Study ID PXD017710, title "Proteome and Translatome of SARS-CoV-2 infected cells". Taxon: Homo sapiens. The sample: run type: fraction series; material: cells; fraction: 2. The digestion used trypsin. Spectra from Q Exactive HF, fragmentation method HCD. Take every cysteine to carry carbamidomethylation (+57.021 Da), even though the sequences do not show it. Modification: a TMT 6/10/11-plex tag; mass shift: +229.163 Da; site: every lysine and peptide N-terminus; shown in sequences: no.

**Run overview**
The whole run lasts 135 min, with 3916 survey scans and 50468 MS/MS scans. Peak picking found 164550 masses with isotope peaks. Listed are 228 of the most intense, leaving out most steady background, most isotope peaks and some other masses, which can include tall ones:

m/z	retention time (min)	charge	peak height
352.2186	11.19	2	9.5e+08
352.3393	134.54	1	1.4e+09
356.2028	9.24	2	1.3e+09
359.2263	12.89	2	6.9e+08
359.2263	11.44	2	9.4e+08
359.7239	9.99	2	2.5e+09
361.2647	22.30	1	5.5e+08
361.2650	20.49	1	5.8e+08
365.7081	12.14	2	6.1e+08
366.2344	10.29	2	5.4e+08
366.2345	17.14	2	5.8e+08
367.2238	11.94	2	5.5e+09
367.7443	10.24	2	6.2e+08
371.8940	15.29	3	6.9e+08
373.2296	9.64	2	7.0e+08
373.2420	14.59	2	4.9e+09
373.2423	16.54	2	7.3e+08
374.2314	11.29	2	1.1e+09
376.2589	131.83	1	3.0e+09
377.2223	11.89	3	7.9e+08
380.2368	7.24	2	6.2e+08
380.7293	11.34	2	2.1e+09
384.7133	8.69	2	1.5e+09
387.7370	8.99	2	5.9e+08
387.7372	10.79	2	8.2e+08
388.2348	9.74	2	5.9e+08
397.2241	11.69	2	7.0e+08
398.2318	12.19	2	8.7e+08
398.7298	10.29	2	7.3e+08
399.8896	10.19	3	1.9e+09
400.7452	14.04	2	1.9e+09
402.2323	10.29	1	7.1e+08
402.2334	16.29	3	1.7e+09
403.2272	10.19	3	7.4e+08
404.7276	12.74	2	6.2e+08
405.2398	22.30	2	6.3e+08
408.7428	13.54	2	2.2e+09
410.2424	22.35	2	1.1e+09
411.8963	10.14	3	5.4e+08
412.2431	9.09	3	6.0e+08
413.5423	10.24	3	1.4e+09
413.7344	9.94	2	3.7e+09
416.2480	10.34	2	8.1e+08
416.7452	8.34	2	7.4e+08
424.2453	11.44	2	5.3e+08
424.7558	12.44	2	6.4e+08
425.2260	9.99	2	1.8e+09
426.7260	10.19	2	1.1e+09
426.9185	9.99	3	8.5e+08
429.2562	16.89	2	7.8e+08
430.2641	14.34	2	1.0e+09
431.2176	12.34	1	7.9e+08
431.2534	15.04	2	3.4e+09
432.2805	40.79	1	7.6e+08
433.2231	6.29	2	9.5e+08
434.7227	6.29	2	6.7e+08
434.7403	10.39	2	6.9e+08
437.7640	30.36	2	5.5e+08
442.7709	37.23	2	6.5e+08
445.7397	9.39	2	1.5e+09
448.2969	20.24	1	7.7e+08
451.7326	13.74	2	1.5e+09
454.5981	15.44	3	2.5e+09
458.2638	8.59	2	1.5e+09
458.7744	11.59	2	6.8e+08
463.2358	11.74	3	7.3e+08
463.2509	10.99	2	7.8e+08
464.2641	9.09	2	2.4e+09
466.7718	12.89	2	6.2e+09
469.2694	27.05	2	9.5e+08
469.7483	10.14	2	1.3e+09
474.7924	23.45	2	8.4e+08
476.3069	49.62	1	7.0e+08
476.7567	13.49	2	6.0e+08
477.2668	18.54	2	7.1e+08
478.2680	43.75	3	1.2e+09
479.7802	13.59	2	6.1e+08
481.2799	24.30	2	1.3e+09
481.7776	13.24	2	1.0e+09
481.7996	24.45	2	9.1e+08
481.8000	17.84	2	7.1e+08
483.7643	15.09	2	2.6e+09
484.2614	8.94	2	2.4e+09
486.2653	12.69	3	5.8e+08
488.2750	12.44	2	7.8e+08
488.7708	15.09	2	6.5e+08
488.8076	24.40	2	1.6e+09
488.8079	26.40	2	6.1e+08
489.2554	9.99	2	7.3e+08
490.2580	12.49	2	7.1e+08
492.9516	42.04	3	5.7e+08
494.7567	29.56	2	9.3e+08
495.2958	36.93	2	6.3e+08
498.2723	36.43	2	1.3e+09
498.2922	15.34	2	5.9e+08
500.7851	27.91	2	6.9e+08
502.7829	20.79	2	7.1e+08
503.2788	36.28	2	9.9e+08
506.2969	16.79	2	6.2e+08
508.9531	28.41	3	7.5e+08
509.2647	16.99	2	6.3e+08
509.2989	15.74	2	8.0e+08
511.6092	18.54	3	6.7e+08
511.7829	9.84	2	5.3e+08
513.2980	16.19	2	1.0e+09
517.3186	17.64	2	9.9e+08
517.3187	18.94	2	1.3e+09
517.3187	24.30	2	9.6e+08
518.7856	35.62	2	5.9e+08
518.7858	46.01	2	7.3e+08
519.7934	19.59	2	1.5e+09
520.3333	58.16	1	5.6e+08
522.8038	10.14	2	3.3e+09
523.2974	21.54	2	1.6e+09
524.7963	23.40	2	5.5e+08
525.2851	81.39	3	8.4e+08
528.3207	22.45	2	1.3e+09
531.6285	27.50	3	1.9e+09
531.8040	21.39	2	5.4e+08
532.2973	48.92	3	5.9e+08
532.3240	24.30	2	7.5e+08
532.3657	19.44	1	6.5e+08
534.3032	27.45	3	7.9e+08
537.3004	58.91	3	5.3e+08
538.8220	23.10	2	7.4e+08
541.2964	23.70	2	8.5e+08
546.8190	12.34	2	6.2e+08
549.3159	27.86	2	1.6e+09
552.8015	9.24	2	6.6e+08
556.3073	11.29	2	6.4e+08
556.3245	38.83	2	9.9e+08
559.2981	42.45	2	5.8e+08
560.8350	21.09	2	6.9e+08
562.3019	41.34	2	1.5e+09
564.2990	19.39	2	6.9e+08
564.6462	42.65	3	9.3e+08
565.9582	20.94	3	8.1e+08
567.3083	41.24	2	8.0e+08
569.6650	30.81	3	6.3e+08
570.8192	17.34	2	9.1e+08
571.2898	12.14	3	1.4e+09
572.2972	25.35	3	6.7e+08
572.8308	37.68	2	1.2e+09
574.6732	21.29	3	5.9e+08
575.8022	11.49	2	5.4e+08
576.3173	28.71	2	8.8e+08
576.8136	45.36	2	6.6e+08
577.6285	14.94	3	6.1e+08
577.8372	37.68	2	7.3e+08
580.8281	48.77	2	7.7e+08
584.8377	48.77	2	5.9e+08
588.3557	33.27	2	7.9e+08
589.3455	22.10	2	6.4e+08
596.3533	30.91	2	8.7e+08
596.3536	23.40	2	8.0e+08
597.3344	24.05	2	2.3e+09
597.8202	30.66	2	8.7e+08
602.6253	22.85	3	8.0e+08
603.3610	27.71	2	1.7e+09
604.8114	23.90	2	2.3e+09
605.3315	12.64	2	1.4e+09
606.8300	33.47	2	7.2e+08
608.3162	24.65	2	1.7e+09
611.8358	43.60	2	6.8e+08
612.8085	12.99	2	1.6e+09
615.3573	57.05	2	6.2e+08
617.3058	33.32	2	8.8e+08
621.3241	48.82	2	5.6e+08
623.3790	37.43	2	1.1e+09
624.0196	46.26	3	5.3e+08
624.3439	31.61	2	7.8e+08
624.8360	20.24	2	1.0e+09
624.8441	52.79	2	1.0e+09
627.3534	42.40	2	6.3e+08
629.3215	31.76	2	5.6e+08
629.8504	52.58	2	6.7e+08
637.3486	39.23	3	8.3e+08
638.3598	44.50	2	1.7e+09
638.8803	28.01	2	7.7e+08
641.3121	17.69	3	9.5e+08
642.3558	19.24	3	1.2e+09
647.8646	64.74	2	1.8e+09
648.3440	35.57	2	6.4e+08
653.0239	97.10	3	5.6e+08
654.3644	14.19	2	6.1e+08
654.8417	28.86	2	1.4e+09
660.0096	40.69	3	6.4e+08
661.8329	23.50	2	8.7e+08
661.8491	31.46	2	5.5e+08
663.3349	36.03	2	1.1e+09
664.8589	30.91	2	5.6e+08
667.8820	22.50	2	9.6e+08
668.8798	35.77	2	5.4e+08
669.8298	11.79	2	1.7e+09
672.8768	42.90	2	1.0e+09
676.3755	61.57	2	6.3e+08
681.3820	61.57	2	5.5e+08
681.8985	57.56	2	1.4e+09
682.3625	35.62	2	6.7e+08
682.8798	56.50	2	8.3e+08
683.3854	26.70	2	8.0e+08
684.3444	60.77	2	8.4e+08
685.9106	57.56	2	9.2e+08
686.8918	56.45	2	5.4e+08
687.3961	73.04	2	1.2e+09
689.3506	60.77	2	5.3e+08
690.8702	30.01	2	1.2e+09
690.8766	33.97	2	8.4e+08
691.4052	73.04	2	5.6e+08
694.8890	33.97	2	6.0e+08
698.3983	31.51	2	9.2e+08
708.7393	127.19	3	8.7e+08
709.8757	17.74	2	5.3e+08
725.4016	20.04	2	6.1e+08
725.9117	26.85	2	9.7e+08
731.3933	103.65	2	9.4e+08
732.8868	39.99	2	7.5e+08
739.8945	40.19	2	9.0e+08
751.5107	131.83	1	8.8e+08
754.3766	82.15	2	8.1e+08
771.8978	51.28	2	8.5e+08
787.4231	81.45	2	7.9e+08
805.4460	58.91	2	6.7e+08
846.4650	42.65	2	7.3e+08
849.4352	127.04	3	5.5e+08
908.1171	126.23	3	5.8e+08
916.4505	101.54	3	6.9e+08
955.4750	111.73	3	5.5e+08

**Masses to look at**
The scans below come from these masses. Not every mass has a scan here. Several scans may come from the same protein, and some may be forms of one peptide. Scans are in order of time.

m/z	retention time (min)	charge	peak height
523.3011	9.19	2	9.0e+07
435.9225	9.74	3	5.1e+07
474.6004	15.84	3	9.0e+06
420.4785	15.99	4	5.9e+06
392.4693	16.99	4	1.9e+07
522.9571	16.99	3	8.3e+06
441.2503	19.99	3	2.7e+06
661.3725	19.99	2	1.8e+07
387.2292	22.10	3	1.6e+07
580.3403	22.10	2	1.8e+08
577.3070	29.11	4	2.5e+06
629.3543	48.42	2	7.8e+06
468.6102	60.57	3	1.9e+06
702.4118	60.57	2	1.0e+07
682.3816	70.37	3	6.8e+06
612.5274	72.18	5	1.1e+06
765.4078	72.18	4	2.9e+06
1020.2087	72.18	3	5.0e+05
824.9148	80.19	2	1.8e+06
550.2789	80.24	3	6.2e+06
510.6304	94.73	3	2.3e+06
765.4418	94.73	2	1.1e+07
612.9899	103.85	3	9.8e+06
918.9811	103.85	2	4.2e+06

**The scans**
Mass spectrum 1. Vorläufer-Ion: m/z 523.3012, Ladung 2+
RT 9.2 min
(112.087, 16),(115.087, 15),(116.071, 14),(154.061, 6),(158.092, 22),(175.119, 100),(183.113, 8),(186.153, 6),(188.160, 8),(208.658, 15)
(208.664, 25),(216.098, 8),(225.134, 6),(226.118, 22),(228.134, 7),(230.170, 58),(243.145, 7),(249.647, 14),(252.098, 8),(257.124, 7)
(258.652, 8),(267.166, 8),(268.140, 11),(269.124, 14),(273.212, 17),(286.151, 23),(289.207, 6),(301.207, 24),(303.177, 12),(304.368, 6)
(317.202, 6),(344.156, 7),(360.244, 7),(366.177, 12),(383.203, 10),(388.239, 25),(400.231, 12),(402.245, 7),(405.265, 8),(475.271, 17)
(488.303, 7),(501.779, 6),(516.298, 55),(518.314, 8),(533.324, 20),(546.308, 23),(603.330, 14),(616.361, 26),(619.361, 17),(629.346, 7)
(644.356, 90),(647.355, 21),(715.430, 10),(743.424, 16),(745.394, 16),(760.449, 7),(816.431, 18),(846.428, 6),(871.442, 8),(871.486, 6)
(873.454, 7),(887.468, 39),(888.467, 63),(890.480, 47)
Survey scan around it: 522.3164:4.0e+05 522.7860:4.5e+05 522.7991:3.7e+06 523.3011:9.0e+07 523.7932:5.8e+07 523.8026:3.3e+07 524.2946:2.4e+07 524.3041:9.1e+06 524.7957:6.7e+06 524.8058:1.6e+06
Matched peaks: 175.119 = y1; 644.356 = b4; 230.170 = tag ion; 516.298 = b3; 616.361 = a4; 388.239 = b2; 301.207 = b1; 286.151 = y2-NH3; 158.092 = y1-NH3; 273.212 = a1; 745.394 = y6; 112.087 = immonium R-NH3; 743.424 = b5; 303.177 = y2; 715.430 = a5; 360.244 = a2; 344.156 = int. SQQ; 488.303 = a3; 402.245 = y3; 871.486 = b6
Putative peptide: ASQQVQR
Reliability: 99%
Protein: Adenylosuccinate lyase (ADSL, P30566)

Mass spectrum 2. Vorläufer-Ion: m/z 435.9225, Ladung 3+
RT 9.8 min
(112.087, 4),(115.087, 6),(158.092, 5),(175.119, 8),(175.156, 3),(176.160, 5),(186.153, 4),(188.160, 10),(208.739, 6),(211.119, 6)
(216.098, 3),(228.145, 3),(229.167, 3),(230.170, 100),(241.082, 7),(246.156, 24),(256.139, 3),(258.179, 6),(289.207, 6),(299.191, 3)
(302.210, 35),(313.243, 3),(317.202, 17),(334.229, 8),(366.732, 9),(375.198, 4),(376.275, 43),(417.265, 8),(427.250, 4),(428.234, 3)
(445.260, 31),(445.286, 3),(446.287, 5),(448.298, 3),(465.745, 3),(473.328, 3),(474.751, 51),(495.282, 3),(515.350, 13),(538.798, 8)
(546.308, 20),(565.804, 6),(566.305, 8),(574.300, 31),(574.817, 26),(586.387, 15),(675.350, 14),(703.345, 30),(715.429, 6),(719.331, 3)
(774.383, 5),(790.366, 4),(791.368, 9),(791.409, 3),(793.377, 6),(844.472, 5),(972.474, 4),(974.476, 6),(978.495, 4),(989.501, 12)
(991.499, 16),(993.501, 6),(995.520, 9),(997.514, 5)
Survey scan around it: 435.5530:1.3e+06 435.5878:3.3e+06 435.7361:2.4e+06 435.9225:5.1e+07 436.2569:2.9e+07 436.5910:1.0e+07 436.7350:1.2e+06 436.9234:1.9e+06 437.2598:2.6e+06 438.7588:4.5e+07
Matched peaks: 230.170 = tag ion; 376.275 = y1; 302.210 = y3²⁺; 445.260 = b2; 574.300 = b3; 703.345 = b4; 546.308 = a3; 317.202 = b1; 586.387 = y3-NH3; 675.350 = a4; 515.350 = y2-NH3; 366.732 = y4²⁺; 417.265 = a2; 258.179 = y2-NH3²⁺; 715.429 = y4-NH3; 289.207 = a1; 844.472 = y5-NH3; 774.383 = b5; 112.087 = immonium R-NH3; 427.250 = b2-H2O; 465.745 = b6²⁺; 495.282 = y6²⁺; 428.234 = b2-NH3; 228.145 = int. AR
Putative peptide: SQEEARK
Reliability: 99%
Protein: Apoptotic chromatin condensation inducer in the nucleus (ACIN1, Q9UKV3)

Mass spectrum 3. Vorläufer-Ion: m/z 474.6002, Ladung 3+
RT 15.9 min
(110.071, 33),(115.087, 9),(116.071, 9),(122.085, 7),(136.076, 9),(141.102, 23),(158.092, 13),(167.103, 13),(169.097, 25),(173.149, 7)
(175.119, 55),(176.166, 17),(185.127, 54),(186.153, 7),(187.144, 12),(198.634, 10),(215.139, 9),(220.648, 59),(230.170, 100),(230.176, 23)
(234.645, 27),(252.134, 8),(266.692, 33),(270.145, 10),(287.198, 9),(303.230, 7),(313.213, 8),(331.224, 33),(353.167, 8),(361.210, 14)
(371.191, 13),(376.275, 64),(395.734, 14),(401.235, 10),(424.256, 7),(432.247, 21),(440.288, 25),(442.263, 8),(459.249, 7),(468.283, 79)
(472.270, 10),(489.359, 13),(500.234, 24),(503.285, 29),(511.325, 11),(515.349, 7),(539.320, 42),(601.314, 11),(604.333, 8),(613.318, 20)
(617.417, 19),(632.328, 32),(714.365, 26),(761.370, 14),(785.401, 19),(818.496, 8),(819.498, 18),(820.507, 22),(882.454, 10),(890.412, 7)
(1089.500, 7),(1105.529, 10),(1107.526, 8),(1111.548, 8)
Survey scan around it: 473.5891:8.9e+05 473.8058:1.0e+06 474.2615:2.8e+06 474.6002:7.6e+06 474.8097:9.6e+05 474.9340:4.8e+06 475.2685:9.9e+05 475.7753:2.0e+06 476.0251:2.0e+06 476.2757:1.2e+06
Matched peaks: 230.170 = tag ion; 175.119 = y1; 266.692 = y2²⁺; 632.328 = b4; 503.285 = b3; 432.247 = b2; 761.370 = b5; 395.734 = y4²⁺; 361.210 = b1; 158.092 = y1-NH3; 604.333 = a4; 515.349 = y2-NH3; 890.412 = b6
Putative peptide: MAAEEEKR
Reliability: 99%
Protein: Adenylosuccinate lyase (ADSL, P30566)

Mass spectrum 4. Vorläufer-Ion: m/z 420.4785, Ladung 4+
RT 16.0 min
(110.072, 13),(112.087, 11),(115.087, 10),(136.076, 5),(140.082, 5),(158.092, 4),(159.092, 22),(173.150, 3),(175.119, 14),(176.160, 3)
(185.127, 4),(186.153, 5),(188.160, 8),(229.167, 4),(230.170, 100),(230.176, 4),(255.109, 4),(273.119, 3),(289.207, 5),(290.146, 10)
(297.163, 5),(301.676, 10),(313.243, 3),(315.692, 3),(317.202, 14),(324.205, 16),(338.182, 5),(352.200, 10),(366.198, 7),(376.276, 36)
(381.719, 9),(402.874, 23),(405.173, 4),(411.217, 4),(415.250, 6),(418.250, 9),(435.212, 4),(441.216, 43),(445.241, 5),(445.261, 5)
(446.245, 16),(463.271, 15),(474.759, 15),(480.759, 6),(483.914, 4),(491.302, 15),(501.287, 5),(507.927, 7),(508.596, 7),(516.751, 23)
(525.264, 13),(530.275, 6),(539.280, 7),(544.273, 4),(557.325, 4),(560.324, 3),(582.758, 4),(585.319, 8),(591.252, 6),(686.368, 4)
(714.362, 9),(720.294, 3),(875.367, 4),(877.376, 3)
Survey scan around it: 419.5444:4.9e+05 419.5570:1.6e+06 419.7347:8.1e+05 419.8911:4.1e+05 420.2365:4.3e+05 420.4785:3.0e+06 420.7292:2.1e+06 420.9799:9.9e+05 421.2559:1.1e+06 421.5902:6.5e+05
Matched peaks: 230.170 = tag ion; 376.276 = y1; 516.751 = b6²⁺; 159.092 = immonium W; 324.205 = y3²⁺; 446.245 = b2; 491.302 = y2; 474.759 = y5²⁺; 317.202 = b1; 112.087 = immonium R-NH3; 301.676 = b3²⁺; 714.362 = b4-NH3; 418.250 = a2; 381.719 = y4²⁺; 585.319 = b3-NH3; 539.280 = y6²⁺; 366.198 = b4²⁺; 530.275 = y6-H2O²⁺; 289.207 = a1; 435.212 = b8³⁺; 315.692 = y3-NH3²⁺
Putative peptide: SEREWDRDK
Reliability: 99%
Protein: Apoptotic chromatin condensation inducer in the nucleus (ACIN1, Q9UKV3)

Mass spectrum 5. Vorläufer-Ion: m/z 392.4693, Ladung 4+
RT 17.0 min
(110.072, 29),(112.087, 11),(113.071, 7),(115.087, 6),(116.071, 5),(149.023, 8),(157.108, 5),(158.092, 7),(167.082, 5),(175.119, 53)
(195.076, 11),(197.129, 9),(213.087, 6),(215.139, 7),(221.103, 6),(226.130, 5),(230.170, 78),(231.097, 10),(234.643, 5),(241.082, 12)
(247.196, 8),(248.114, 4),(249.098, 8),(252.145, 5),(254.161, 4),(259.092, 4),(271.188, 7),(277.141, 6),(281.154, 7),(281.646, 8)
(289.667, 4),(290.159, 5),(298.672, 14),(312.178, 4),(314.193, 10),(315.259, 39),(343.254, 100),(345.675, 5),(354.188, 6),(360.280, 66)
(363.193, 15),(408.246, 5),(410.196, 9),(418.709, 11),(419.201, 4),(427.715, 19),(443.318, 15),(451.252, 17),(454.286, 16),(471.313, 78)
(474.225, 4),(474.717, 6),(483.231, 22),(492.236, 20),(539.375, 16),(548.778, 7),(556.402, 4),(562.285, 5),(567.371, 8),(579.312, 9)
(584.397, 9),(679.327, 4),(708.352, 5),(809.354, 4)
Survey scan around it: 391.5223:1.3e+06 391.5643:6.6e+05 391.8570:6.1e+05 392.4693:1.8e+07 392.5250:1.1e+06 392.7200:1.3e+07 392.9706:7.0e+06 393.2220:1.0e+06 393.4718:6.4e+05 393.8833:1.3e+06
Matched peaks: 343.254 = b1; 230.170 = tag ion; 471.313 = b2; 175.119 = y1; 315.259 = a1; 110.072 = immonium H; 483.231 = y7-H2O²⁺; 492.236 = y7²⁺; 427.715 = y6²⁺; 451.252 = y3-NH3; 454.286 = b2-NH3; 363.193 = y5²⁺; 443.318 = a2; 298.672 = y4²⁺; 241.082 = int. EE-H2O; 112.087 = immonium R-NH3; 418.709 = y6-H2O²⁺; 231.097 = int. EE-CO; 314.193 = y2-NH3; 584.397 = b3; 579.312 = y4-NH3; 567.371 = b3-NH3; 158.092 = y1-NH3; 548.778 = y8²⁺; 354.188 = y5-H2O²⁺; 708.352 = y5-NH3; 157.108 = y1-H2O; 234.643 = y3²⁺; 226.130 = y3-NH3²⁺; 290.159 = y4-NH3²⁺; 259.092 = int. EE; 556.402 = a3; 419.201 = y6-NH3²⁺
Putative peptide: LQLEEEQHRR
Reliability: 99%
Protein: Periplakin (PPL, O60437)

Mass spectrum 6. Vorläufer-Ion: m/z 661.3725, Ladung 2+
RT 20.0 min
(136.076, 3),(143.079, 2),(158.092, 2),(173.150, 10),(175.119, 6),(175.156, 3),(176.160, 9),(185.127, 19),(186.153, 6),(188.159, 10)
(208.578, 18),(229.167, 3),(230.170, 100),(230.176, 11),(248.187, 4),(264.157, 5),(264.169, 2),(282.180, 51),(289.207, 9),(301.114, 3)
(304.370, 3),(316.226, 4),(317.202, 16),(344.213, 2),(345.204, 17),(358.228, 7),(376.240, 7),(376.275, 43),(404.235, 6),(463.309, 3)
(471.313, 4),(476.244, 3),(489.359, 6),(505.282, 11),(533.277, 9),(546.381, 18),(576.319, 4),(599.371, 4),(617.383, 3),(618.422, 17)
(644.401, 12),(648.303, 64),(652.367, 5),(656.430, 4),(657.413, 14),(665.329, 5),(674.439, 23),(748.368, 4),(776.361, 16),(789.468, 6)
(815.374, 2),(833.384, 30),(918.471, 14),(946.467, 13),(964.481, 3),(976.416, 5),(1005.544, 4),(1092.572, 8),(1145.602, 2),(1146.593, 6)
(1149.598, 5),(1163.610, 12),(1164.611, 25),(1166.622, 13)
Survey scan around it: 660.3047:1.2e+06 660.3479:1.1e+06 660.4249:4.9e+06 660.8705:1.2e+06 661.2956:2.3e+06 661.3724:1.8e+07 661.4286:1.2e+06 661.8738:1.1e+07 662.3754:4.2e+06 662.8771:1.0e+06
Matched peaks: 230.170 = tag ion; 648.303 = b4; 376.275 = y1; 833.384 = b6; 674.439 = y4; 546.381 = y3; 317.202 = b1; 776.361 = b5; 657.413 = y4-NH3; 918.471 = a7; 946.467 = b7; 505.282 = a3; 533.277 = b3; 289.207 = a1; 376.240 = a2; 789.468 = y5; 404.235 = b2; 489.359 = y2; 652.367 = precursor-H2O²⁺; 1005.544 = y7; 656.430 = y4-H2O; 748.368 = a5; 301.114 = int. DQG; 815.374 = b6-H2O
Putative peptide: SSEDQGIK
Reliability: 99%
Protein: Death-inducer obliterator 1 (DIDO1, Q9BTC0)

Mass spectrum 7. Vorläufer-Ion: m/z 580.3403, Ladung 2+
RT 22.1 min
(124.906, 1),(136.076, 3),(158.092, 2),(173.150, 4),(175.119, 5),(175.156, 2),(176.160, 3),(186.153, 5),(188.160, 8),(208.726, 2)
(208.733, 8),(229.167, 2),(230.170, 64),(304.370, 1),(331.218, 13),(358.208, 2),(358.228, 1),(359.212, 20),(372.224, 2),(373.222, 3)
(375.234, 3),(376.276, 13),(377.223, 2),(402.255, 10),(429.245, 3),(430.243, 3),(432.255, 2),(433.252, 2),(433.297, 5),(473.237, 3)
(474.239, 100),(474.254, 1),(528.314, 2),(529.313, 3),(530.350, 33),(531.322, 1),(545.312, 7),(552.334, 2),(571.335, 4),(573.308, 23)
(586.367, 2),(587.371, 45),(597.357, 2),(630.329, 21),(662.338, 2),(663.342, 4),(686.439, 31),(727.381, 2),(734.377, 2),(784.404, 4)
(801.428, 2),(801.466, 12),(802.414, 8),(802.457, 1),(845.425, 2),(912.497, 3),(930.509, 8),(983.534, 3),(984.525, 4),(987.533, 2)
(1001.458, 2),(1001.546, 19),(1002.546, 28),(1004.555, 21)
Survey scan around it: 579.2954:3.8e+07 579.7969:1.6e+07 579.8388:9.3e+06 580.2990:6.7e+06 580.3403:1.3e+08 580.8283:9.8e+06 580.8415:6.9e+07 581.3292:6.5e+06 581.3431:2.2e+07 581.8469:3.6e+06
Matched peaks: 474.239 = b2; 230.170 = tag ion; 587.371 = y4; 530.350 = y3; 686.439 = y5; 573.308 = b3; 630.329 = b4; 359.212 = b1; 331.218 = a1; 376.276 = y1; 801.466 = y6; 545.312 = a3; 433.297 = y2; 784.404 = b6; 571.335 = precursor-H2O²⁺; 727.381 = b5
Putative peptide: EDVGPGK
Reliability: 99%
Protein: Aldo-keto reductase family 1 member A1 (AKR1A1, P14550)

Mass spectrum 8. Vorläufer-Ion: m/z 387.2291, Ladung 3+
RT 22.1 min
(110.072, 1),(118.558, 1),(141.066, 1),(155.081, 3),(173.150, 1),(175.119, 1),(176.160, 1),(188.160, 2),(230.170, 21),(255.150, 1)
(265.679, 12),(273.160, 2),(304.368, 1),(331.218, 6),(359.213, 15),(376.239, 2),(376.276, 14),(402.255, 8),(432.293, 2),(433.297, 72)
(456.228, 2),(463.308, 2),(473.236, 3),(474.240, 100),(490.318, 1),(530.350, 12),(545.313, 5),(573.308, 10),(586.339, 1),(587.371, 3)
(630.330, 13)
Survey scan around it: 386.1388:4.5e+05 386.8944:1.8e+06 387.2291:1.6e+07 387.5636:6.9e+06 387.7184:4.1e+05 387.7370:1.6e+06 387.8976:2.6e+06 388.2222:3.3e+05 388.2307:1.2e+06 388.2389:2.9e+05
Same neutral mass as scan 7, in a different charge state and at about the same time. The peaks in common include that scan's b1, b2, b3, b4, y1, y2, y3 and y4.
Matched peaks: 474.240 = b2; 433.297 = y2; 230.170 = tag ion; 359.213 = b1; 376.276 = y1; 630.330 = b4; 265.679 = y3²⁺; 530.350 = y3; 573.308 = b3; 331.218 = a1; 545.313 = a3; 587.371 = y4; 155.081 = int. GP; 456.228 = b2-H2O
Putative peptide: EDVGPGK
Reliability: 99%
Protein: Aldo-keto reductase family 1 member A1 (AKR1A1, P14550)

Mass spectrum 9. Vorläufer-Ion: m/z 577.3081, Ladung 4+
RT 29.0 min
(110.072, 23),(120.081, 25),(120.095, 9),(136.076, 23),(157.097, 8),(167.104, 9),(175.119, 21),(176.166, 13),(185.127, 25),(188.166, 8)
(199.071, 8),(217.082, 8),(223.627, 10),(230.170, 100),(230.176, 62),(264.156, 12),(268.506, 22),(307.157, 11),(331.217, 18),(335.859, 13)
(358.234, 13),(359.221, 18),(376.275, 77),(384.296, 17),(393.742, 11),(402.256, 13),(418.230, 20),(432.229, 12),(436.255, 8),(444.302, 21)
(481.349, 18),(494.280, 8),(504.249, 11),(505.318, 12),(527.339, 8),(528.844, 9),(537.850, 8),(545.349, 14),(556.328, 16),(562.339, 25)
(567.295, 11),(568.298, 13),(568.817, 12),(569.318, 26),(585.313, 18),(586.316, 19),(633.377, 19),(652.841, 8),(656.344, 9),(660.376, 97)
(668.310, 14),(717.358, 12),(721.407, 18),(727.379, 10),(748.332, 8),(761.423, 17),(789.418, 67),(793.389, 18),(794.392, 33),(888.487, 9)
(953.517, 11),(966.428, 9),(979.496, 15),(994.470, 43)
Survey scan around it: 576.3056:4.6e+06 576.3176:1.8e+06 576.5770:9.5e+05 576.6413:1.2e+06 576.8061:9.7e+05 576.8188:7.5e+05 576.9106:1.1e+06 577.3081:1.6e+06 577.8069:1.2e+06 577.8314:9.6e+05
Matched peaks: 230.170 = tag ion; 660.376 = b4; 376.275 = y1; 789.418 = b5; 268.506 = y4³⁺; 444.302 = b2; 331.217 = b1; 761.423 = a5; 979.496 = y15-H2O²⁺; 545.349 = b3; 402.256 = y4²⁺; 335.859 = y6³⁺; 393.742 = y4-NH3²⁺; 888.487 = b6; 494.280 = y6-H2O²⁺; 652.841 = y9²⁺; 527.339 = b3-H2O
Putative peptide: TLTDEVNSPDSDRRDK
Reliability: 99%
Protein: SWI/SNF complex subunit SMARCC2 (SMARCC2, Q8TAQ2)

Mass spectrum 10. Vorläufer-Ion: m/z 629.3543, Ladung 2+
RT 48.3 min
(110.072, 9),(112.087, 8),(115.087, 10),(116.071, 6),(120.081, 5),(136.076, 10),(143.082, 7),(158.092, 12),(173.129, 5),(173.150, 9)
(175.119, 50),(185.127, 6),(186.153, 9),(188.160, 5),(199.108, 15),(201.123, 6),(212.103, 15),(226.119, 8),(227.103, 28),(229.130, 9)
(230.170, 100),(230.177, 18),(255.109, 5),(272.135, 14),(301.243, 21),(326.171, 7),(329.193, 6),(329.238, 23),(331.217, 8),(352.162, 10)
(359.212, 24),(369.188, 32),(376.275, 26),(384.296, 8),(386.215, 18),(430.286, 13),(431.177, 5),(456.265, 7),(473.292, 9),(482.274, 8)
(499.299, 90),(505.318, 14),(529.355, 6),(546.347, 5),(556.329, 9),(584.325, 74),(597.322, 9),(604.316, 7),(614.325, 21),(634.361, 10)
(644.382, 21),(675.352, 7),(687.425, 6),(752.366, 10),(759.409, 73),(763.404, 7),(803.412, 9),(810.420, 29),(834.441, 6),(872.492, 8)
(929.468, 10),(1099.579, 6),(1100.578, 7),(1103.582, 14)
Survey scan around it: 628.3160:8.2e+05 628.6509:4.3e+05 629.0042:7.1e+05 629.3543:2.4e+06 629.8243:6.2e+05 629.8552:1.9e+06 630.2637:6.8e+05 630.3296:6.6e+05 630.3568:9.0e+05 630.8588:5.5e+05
Matched peaks: 230.170 = tag ion; 499.299 = y4; 759.409 = b5; 175.119 = y1; 369.188 = y3-NH3; 329.238 = b1; 644.382 = b4; 614.325 = y5; 301.243 = a1; 386.215 = y3; 212.103 = int. PN; 272.135 = y2-NH3; 430.286 = b2; 158.092 = y1-NH3; 929.468 = y8; 872.492 = b6; 482.274 = y4-NH3; 112.087 = immonium R-NH3; 326.171 = int. DLP; 201.123 = int. TV; 529.355 = b3; 173.129 = int. TV-CO; 431.177 = int. TVDD
Putative peptide: VTVDDLPNR
Reliability: 99%
Protein: Death-inducer obliterator 1 (DIDO1, Q9BTC0)

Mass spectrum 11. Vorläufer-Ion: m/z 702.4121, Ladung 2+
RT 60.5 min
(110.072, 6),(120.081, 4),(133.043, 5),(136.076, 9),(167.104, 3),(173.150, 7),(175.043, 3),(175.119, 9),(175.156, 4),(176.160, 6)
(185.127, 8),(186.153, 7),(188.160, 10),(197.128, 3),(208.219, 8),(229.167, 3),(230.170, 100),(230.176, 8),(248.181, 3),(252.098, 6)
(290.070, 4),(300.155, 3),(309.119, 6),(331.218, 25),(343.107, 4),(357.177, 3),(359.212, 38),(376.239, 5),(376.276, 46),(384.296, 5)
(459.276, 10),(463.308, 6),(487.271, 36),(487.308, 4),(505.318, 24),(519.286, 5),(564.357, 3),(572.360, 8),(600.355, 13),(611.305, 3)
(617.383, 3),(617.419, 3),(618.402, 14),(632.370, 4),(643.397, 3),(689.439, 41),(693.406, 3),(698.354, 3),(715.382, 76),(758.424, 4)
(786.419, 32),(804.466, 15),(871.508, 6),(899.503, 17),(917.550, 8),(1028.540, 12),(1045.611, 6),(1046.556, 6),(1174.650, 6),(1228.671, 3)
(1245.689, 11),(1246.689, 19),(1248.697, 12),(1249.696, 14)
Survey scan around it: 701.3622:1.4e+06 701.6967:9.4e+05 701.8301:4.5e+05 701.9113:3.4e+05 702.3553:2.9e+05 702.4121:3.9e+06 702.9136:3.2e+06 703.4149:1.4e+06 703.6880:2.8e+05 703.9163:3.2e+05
Matched peaks: 230.170 = tag ion; 715.382 = b4; 376.276 = y1; 689.439 = y4; 359.212 = b1; 487.271 = b2; 786.419 = b5; 331.218 = a1; 505.318 = y2; 899.503 = b6; 804.466 = y5; 618.402 = y3; 600.355 = b3; 1028.540 = b7; 459.276 = y6²⁺; 572.360 = a3; 917.550 = y6; 185.127 = int. AL; 1045.611 = y7; 871.508 = a6; 487.308 = y2-H2O; 758.424 = a5; 698.354 = b4-NH3; 357.177 = int. QLD; 300.155 = int. LDA; 693.406 = precursor-H2O²⁺
Putative peptide: EQLDALEK
Reliability: 99%
Protein: Intersectin-2 (ITSN2, Q9NZM3)

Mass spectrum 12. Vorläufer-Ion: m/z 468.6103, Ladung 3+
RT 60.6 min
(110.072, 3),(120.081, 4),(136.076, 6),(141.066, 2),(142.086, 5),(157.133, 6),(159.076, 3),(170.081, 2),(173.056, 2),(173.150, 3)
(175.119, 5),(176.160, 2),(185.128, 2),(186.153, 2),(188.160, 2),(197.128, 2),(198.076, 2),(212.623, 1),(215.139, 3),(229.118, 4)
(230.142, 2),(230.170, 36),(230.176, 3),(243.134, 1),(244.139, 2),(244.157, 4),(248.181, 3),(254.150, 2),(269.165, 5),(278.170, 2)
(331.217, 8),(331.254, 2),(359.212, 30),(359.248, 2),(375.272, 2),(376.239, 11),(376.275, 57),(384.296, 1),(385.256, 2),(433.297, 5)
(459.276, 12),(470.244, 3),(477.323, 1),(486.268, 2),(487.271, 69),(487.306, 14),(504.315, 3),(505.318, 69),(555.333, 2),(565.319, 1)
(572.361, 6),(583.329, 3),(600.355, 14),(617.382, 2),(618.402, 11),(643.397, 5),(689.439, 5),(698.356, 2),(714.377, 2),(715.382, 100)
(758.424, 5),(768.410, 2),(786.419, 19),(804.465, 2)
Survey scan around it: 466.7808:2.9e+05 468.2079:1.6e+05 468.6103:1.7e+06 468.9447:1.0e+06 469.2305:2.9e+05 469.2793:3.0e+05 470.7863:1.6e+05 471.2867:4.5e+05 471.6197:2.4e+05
The same neutral mass as scan 11, at another charge and at about the same time. Shared peaks include that scan's b4, b5, y1, y2, y3, y4, y5 and y6²⁺.
Matched peaks: 715.382 = b4; 505.318 = y2; 487.271 = b2; 376.275 = y1; 230.170 = tag ion; 359.212 = b1; 786.419 = b5; 487.306 = y2-H2O; 600.355 = b3; 459.276 = y6²⁺; 618.402 = y3; 331.217 = a1; 572.361 = a3; 157.133 = int. AL-CO; 689.439 = y4; 758.424 = a5; 229.118 = int. LD; 244.157 = y2-H2O²⁺; 215.139 = int. LE-CO; 583.329 = b3-NH3; 470.244 = b2-NH3; 768.410 = b5-H2O; 698.356 = b4-NH3; 359.248 = y1-NH3; 804.465 = y5; 185.128 = int. AL; 243.134 = int. LE
Putative peptide: EQLDALEK
Reliability: 99%
Protein: Intersectin-2 (ITSN2, Q9NZM3)

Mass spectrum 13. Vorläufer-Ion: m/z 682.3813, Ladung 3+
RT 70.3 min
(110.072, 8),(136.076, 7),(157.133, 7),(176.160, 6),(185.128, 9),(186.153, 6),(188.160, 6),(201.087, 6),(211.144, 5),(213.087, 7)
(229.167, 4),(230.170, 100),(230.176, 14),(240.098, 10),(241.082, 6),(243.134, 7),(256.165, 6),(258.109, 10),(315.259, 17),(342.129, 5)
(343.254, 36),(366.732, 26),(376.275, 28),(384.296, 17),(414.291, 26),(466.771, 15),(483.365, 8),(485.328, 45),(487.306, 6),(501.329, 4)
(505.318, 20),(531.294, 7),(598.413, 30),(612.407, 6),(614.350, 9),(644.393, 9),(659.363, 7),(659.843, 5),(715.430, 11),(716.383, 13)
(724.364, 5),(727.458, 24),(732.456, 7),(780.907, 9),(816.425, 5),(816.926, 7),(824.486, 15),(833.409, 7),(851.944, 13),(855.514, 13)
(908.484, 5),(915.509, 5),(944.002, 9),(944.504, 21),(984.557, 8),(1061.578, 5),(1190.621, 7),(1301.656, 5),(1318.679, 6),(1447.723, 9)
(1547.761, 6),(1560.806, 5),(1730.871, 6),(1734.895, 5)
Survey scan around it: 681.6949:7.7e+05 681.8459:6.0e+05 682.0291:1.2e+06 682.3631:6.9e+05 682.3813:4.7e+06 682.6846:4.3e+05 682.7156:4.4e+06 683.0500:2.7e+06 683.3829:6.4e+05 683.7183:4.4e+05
Matched peaks: 230.170 = tag ion; 485.328 = b3; 343.254 = b1; 598.413 = b4; 376.275 = y1; 414.291 = b2; 366.732 = y4²⁺; 727.458 = b5; 505.318 = y2; 315.259 = a1; 466.771 = y6²⁺; 851.944 = y13²⁺; 855.514 = b6; 715.430 = y4-NH3; 240.098 = int. EQ-H2O; 258.109 = int. EQ; 185.128 = int. AL; 780.907 = y11²⁺; 644.393 = y3-NH3; 1447.723 = y10; 984.557 = b7; 1190.621 = y8; 531.294 = y7²⁺; 732.456 = y4; 157.133 = int. AL-CO; 243.134 = int. LE; 816.926 = y12²⁺ M+1; 201.087 = int. EA; 256.165 = int. AAL; 487.306 = y2-H2O; 1318.679 = y9; 659.843 = y9²⁺; 816.425 = y12²⁺; 1061.578 = y7; 724.364 = y10²⁺; 1560.806 = y11; 915.509 = y6-NH3; 1301.656 = y9-NH3
Putative peptide: LAALEQEEAEAREK
Reliability: 99%
Protein: Periplakin (PPL, O60437)

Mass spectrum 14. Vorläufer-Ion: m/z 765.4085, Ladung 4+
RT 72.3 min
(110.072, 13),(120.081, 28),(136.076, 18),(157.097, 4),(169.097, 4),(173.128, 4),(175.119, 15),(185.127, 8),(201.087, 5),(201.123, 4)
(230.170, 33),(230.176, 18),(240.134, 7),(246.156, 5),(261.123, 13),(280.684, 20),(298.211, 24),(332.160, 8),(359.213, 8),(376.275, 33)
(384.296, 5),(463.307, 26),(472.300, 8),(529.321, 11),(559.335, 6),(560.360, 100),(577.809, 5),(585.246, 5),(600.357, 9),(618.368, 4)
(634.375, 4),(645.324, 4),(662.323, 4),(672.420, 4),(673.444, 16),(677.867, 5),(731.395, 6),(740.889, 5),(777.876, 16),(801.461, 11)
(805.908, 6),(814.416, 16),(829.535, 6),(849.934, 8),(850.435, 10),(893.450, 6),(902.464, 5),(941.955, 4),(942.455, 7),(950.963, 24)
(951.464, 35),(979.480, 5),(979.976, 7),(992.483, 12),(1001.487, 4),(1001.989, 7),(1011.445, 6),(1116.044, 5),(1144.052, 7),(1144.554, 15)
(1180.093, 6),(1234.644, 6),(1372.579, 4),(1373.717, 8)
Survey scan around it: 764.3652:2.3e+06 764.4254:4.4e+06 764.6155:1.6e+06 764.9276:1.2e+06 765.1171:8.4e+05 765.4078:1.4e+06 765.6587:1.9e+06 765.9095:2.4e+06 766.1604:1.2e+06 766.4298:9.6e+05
Matched peaks: 560.360 = y3; 951.464 = b16²⁺ M+1; 376.275 = y1; 230.170 = tag ion; 463.307 = y2; 950.963 = b16²⁺; 280.684 = y3²⁺; 814.416 = b13²⁺; 673.444 = y4; 1144.554 = b20²⁺ M+1; 992.483 = b17-H2O²⁺; 529.321 = y8²⁺; 850.435 = b14²⁺ M+1; 849.934 = b14²⁺; 1001.989 = b17²⁺ M+1; 1144.052 = b20²⁺; 942.455 = b16-NH3²⁺; 829.535 = y6; 893.450 = b15²⁺; 805.908 = b13-NH3²⁺; 740.889 = b12-H2O²⁺; 201.087 = int. AE; 577.809 = b8²⁺; 677.867 = b10²⁺; 169.097 = int. PA; 941.955 = b16-H2O²⁺; 173.128 = int. TV-CO; 1001.487 = b17²⁺; 157.097 = int. VG; 201.123 = int. TV
Putative peptide: RREEGPAETVGSEASDTVEGVLPSK
Reliability: 99%
Protein: Death-inducer obliterator 1 (DIDO1, Q9BTC0)

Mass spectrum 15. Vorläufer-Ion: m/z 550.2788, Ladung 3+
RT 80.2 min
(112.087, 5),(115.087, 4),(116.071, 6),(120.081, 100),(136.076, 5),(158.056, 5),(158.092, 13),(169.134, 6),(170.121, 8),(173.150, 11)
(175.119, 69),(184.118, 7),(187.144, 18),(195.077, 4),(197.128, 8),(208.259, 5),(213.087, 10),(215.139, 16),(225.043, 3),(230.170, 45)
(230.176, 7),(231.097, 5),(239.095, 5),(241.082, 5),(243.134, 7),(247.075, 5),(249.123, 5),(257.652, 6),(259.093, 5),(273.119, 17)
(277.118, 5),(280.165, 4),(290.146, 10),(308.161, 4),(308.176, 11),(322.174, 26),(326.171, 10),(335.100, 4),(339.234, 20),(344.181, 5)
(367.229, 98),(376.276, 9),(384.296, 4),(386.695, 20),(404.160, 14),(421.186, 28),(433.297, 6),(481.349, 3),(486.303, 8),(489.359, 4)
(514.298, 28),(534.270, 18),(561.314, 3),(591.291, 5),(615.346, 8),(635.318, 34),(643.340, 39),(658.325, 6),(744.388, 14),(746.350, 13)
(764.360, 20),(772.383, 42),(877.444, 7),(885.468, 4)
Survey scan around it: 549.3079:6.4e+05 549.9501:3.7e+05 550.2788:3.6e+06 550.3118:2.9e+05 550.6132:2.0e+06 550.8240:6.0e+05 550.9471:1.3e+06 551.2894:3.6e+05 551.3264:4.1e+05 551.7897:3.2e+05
Matched peaks: 120.081 = immonium F; 367.229 = b1; 175.119 = y1; 230.170 = tag ion; 772.383 = b4; 643.340 = b3; 635.318 = y5; 421.186 = y3; 514.298 = b2; 322.174 = b3²⁺; 339.234 = a1; 764.360 = y6; 386.695 = b4²⁺; 534.270 = y4; 187.144 = int. TI-CO; 273.119 = y2-NH3; 215.139 = int. TI; 404.160 = y3-NH3; 744.388 = a4; 746.350 = y6-H2O; 158.092 = y1-NH3; 213.087 = int. ET-H2O; 290.146 = y2; 326.171 = int. LET-H2O; 197.128 = int. TI-H2O; 486.303 = a2; 615.346 = a3; 243.134 = int. EL; 184.118 = b1²⁺; 877.444 = y7; 257.652 = b2²⁺; 249.123 = int. FE-CO; 344.181 = int. LET; 277.118 = int. FE; 112.087 = immonium R-NH3; 241.082 = int. EE-H2O; 259.093 = int. EE; 247.075 = int. MD; 231.097 = int. ET; 885.468 = b5
Putative peptide: HFEELETIMDR
Reliability: 99%
Protein: SWI/SNF complex subunit SMARCC2 (SMARCC2, Q8TAQ2) (or a close relative)

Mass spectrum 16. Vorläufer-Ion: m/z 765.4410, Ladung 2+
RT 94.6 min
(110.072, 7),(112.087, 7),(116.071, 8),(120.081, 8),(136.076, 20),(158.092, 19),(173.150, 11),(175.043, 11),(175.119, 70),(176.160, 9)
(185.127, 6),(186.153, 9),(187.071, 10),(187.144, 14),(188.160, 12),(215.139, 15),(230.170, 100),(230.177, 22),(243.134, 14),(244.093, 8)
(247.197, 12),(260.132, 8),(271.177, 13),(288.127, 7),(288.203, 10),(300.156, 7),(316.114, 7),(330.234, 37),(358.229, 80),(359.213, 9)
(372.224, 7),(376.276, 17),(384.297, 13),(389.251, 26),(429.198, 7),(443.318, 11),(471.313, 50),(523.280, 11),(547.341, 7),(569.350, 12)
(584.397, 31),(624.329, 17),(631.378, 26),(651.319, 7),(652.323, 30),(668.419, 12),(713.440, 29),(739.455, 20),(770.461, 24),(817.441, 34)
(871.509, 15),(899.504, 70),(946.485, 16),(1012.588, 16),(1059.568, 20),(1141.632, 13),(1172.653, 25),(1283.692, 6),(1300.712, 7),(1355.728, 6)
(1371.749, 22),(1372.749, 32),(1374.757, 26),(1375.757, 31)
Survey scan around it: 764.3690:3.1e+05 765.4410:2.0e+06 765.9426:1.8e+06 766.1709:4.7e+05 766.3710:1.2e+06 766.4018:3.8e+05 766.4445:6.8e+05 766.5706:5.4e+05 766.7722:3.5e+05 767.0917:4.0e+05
Matched peaks: 230.170 = tag ion; 358.229 = b1; 899.504 = b6; 175.119 = y1; 471.313 = b2; 330.234 = a1; 817.441 = y7; 584.397 = b3; 713.440 = b4; 631.378 = y5; 389.251 = y3; 1172.653 = y10; 770.461 = b5; 1059.568 = y9; 158.092 = y1-NH3; 1012.588 = b7; 946.485 = y8; 871.509 = a6; 215.139 = int. TL; 243.134 = int. LE; 187.144 = int. TL-CO; 1141.632 = b8; 271.177 = y2-NH3; 443.318 = a2; 288.203 = y2; 187.071 = int. EG; 372.224 = y3-NH3; 429.198 = int. LEGE; 112.087 = immonium R-NH3; 316.114 = int. EGE; 300.156 = int. LEG
Putative peptide: QLLEGELETLR
Reliability: 99%
Protein: Periplakin (PPL, O60437)

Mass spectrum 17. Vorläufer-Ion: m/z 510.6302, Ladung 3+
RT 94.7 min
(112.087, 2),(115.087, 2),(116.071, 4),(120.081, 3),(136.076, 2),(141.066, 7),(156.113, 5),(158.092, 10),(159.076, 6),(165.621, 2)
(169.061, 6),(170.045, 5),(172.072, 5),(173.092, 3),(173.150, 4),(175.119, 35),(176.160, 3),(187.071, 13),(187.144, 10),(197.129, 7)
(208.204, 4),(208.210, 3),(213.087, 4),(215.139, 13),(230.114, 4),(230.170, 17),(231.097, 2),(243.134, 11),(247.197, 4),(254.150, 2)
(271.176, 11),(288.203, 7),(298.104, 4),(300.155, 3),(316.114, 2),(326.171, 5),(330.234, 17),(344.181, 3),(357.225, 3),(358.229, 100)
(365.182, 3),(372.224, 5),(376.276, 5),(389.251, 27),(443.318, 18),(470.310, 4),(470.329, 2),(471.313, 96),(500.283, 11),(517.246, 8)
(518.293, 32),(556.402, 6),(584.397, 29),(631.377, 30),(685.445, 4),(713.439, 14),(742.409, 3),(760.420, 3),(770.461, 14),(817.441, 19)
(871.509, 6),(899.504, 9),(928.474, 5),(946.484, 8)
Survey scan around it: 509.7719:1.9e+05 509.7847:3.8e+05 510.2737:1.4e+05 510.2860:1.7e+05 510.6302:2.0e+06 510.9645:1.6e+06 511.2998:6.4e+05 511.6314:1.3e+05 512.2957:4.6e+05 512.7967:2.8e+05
The same neutral mass as scan 16, at another charge and at about the same time. Shared peaks include that scan's b5, b6, y1, y2, y3, y5, y7 and y8.
Matched peaks: 358.229 = b1; 471.313 = b2; 175.119 = y1; 518.293 = y4; 631.377 = y5; 584.397 = b3; 389.251 = y3; 817.441 = y7; 443.318 = a2; 230.170 = tag ion; 330.234 = a1; 713.439 = b4; 770.461 = b5; 187.071 = int. EG; 215.139 = int. TL; 243.134 = int. LE; 271.176 = y2-NH3; 500.283 = y4-H2O; 187.144 = int. TL-CO; 158.092 = y1-NH3; 899.504 = b6; 946.484 = y8; 197.129 = int. TL-H2O; 288.203 = y2; 871.509 = a6; 556.402 = a3; 169.061 = int. EG-H2O; 159.076 = int. EG-CO; 928.474 = y8-H2O; 372.224 = y3-NH3; 326.171 = int. LET-H2O; 213.087 = int. ET-H2O; 685.445 = a4; 298.104 = int. EGE-H2O; 760.420 = y6; 344.181 = int. LET; 300.155 = int. LEG; 742.409 = y6-H2O; 112.087 = immonium R-NH3; 231.097 = int. ET; 316.114 = int. EGE
Putative peptide: QLLEGELETLR
Reliability: 99%
Protein: Periplakin (PPL, O60437)

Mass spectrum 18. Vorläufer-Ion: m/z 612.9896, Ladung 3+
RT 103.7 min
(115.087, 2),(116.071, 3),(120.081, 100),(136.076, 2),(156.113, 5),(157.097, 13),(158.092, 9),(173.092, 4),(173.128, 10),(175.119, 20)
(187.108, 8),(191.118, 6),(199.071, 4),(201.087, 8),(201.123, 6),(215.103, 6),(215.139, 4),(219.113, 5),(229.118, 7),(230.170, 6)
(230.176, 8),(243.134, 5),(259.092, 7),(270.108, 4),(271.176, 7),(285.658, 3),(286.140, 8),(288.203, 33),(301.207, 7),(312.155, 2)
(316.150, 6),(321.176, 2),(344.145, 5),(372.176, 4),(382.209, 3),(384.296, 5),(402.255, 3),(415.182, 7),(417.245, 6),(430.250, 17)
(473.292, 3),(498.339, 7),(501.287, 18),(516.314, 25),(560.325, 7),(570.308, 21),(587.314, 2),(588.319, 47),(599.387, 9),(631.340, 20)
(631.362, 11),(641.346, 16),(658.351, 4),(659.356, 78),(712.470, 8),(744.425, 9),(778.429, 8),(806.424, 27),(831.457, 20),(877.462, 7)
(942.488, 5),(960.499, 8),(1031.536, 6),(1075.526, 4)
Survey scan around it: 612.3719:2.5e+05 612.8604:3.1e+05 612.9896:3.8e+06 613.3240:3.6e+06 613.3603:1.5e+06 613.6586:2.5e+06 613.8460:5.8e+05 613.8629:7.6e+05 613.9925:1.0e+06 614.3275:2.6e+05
Matched peaks: 120.081 = immonium F; 659.356 = b5; 588.319 = b4; 288.203 = y2; 806.424 = b6; 516.314 = y4; 570.308 = b4-H2O; 175.119 = y1; 631.340 = y5; 831.457 = y7; 501.287 = b3; 430.250 = b2; 641.346 = b5-H2O; 631.362 = a5; 173.128 = int. SI-CO; 744.425 = y6; 158.092 = y1-NH3; 960.499 = y8; 778.429 = a6; 201.087 = int. EA; 187.108 = int. DV-CO; 301.207 = b1; 877.462 = b7; 229.118 = int. ID; 271.176 = y2-NH3; 560.325 = a4; 316.150 = int. SID; 1031.536 = y9; 191.118 = int. AF-CO; 201.123 = int. SI; 417.245 = y3; 230.170 = tag ion; 215.103 = int. DV; 344.145 = int. DVE; 243.134 = int. EL; 219.113 = int. AF; 942.488 = y8-H2O; 173.092 = int. EA-CO; 215.139 = int. EL-CO; 1075.526 = b9-H2O; 402.255 = a2; 473.292 = a3
Putative peptide: AEASAFAESIDVELR
Reliability: 99%
Protein: Periplakin (PPL, O60437)

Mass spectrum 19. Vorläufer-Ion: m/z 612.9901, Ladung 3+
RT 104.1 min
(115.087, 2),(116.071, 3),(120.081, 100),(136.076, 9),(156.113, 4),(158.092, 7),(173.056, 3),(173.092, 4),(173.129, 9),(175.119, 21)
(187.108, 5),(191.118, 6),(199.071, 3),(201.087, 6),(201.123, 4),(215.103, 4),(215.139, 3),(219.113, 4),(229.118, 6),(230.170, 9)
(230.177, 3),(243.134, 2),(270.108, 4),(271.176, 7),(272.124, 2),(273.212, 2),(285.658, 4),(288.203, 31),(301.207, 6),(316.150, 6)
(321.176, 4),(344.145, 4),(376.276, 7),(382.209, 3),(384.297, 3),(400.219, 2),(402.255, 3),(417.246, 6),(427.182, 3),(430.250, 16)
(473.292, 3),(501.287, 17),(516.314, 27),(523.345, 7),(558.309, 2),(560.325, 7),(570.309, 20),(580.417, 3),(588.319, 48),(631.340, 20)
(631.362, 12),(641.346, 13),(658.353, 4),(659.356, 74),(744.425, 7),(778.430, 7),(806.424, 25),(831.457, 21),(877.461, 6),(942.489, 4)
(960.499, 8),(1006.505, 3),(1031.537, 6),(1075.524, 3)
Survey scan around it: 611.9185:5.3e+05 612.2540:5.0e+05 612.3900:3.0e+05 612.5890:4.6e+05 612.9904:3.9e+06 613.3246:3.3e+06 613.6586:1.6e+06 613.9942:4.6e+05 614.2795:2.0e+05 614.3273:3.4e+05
The same precursor as scan 18 and at about the same time. Recurring here: that scan's y2, y3, y4, y5, y6, y7, y8 and y9.
Matched peaks: 120.081 = immonium F; 659.356 = b5; 588.319 = b4; 288.203 = y2; 516.314 = y4; 806.424 = b6; 175.119 = y1; 831.457 = y7; 570.309 = b4-H2O; 631.340 = y5; 501.287 = b3; 430.250 = b2; 641.346 = b5-H2O; 631.362 = a5; 173.129 = int. SI-CO; 230.170 = tag ion; 960.499 = y8; 744.425 = y6; 158.092 = y1-NH3; 271.176 = y2-NH3; 560.325 = a4; 778.430 = a6; 229.118 = int. ID; 316.150 = int. SID; 417.246 = y3; 201.087 = int. EA; 877.461 = b7; 1031.537 = y9; 191.118 = int. AF-CO; 301.207 = b1; 187.108 = int. DV-CO; 201.123 = int. SI; 215.103 = int. DV; 173.092 = int. EA-CO; 942.489 = y8-H2O; 219.113 = int. AF; 344.145 = int. DVE; 473.292 = a3; 215.139 = int. EL-CO; 1006.505 = b8; 402.255 = a2; 1075.524 = b9-H2O; 400.219 = y3-NH3; 273.212 = a1; 243.134 = int. EL
Putative peptide: AEASAFAESIDVELR
Reliability: 99%
Protein: Periplakin (PPL, O60437)

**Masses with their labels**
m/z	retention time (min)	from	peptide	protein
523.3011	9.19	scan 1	ASQQVQR	ADSL
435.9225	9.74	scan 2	SQEEARK	ACIN1
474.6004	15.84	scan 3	MAAEEEKR	ADSL
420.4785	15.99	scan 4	SEREWDRDK	ACIN1
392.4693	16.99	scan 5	LQLEEEQHRR	PPL
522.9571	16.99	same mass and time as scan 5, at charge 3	LQLEEEQHRR	PPL
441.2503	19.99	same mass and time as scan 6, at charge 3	SSEDQGIK	DIDO1
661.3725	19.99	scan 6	SSEDQGIK	DIDO1
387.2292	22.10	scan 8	EDVGPGK	AKR1A1
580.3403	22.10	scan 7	EDVGPGK	AKR1A1
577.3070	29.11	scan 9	TLTDEVNSPDSDRRDK	SMARCC2
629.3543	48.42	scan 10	VTVDDLPNR	DIDO1
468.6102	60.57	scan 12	EQLDALEK	ITSN2
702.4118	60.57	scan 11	EQLDALEK	ITSN2
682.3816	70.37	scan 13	LAALEQEEAEAREK	PPL
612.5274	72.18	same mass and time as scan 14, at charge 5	RREEGPAETVGSEASDTVEGVLPSK	DIDO1
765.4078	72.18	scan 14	RREEGPAETVGSEASDTVEGVLPSK	DIDO1
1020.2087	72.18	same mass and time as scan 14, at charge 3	RREEGPAETVGSEASDTVEGVLPSK	DIDO1
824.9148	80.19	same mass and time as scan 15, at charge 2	HFEELETIMDR	SMARCC2 (or a close relative)
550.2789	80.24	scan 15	HFEELETIMDR	SMARCC2 (or a close relative)
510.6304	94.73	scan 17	QLLEGELETLR	PPL
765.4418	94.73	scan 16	QLLEGELETLR	PPL
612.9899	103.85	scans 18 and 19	AEASAFAESIDVELR	PPL
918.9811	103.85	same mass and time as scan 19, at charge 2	AEASAFAESIDVELR	PPL

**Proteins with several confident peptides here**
- Scans 1 and 3: 2 peptides of Adenylosuccinate lyase (ADSL, P30566). These scans cover residues 76-83 and 453-459 of its 484 residues.
- Scans 2 and 4: 2 peptides of Apoptotic chromatin condensation inducer in the nucleus (ACIN1, Q9UKV3). These scans cover residues 343-349 and 1161-1169 of its 1341 residues.
- Scans 5, 13, 16, 17, 18 and 19: 4 peptides of Periplakin (PPL, O60437). These scans cover residues 1366-1380, 1427-1440 and 1464-1484 of its 1756 residues.
- Scans 6, 10 and 14: 3 peptides of Death-inducer obliterator 1 (DIDO1, Q9BTC0). These scans cover residues 192-216, 360-367 and 1439-1447 of its 2240 residues.
- Scans 9 and 15: 2 peptides of SWI/SNF complex subunit SMARCC2 (SMARCC2, Q8TAQ2). These scans cover residues 276-291 and 905-915 of its 1214 residues. 1 of the peptides could also come from a close relative.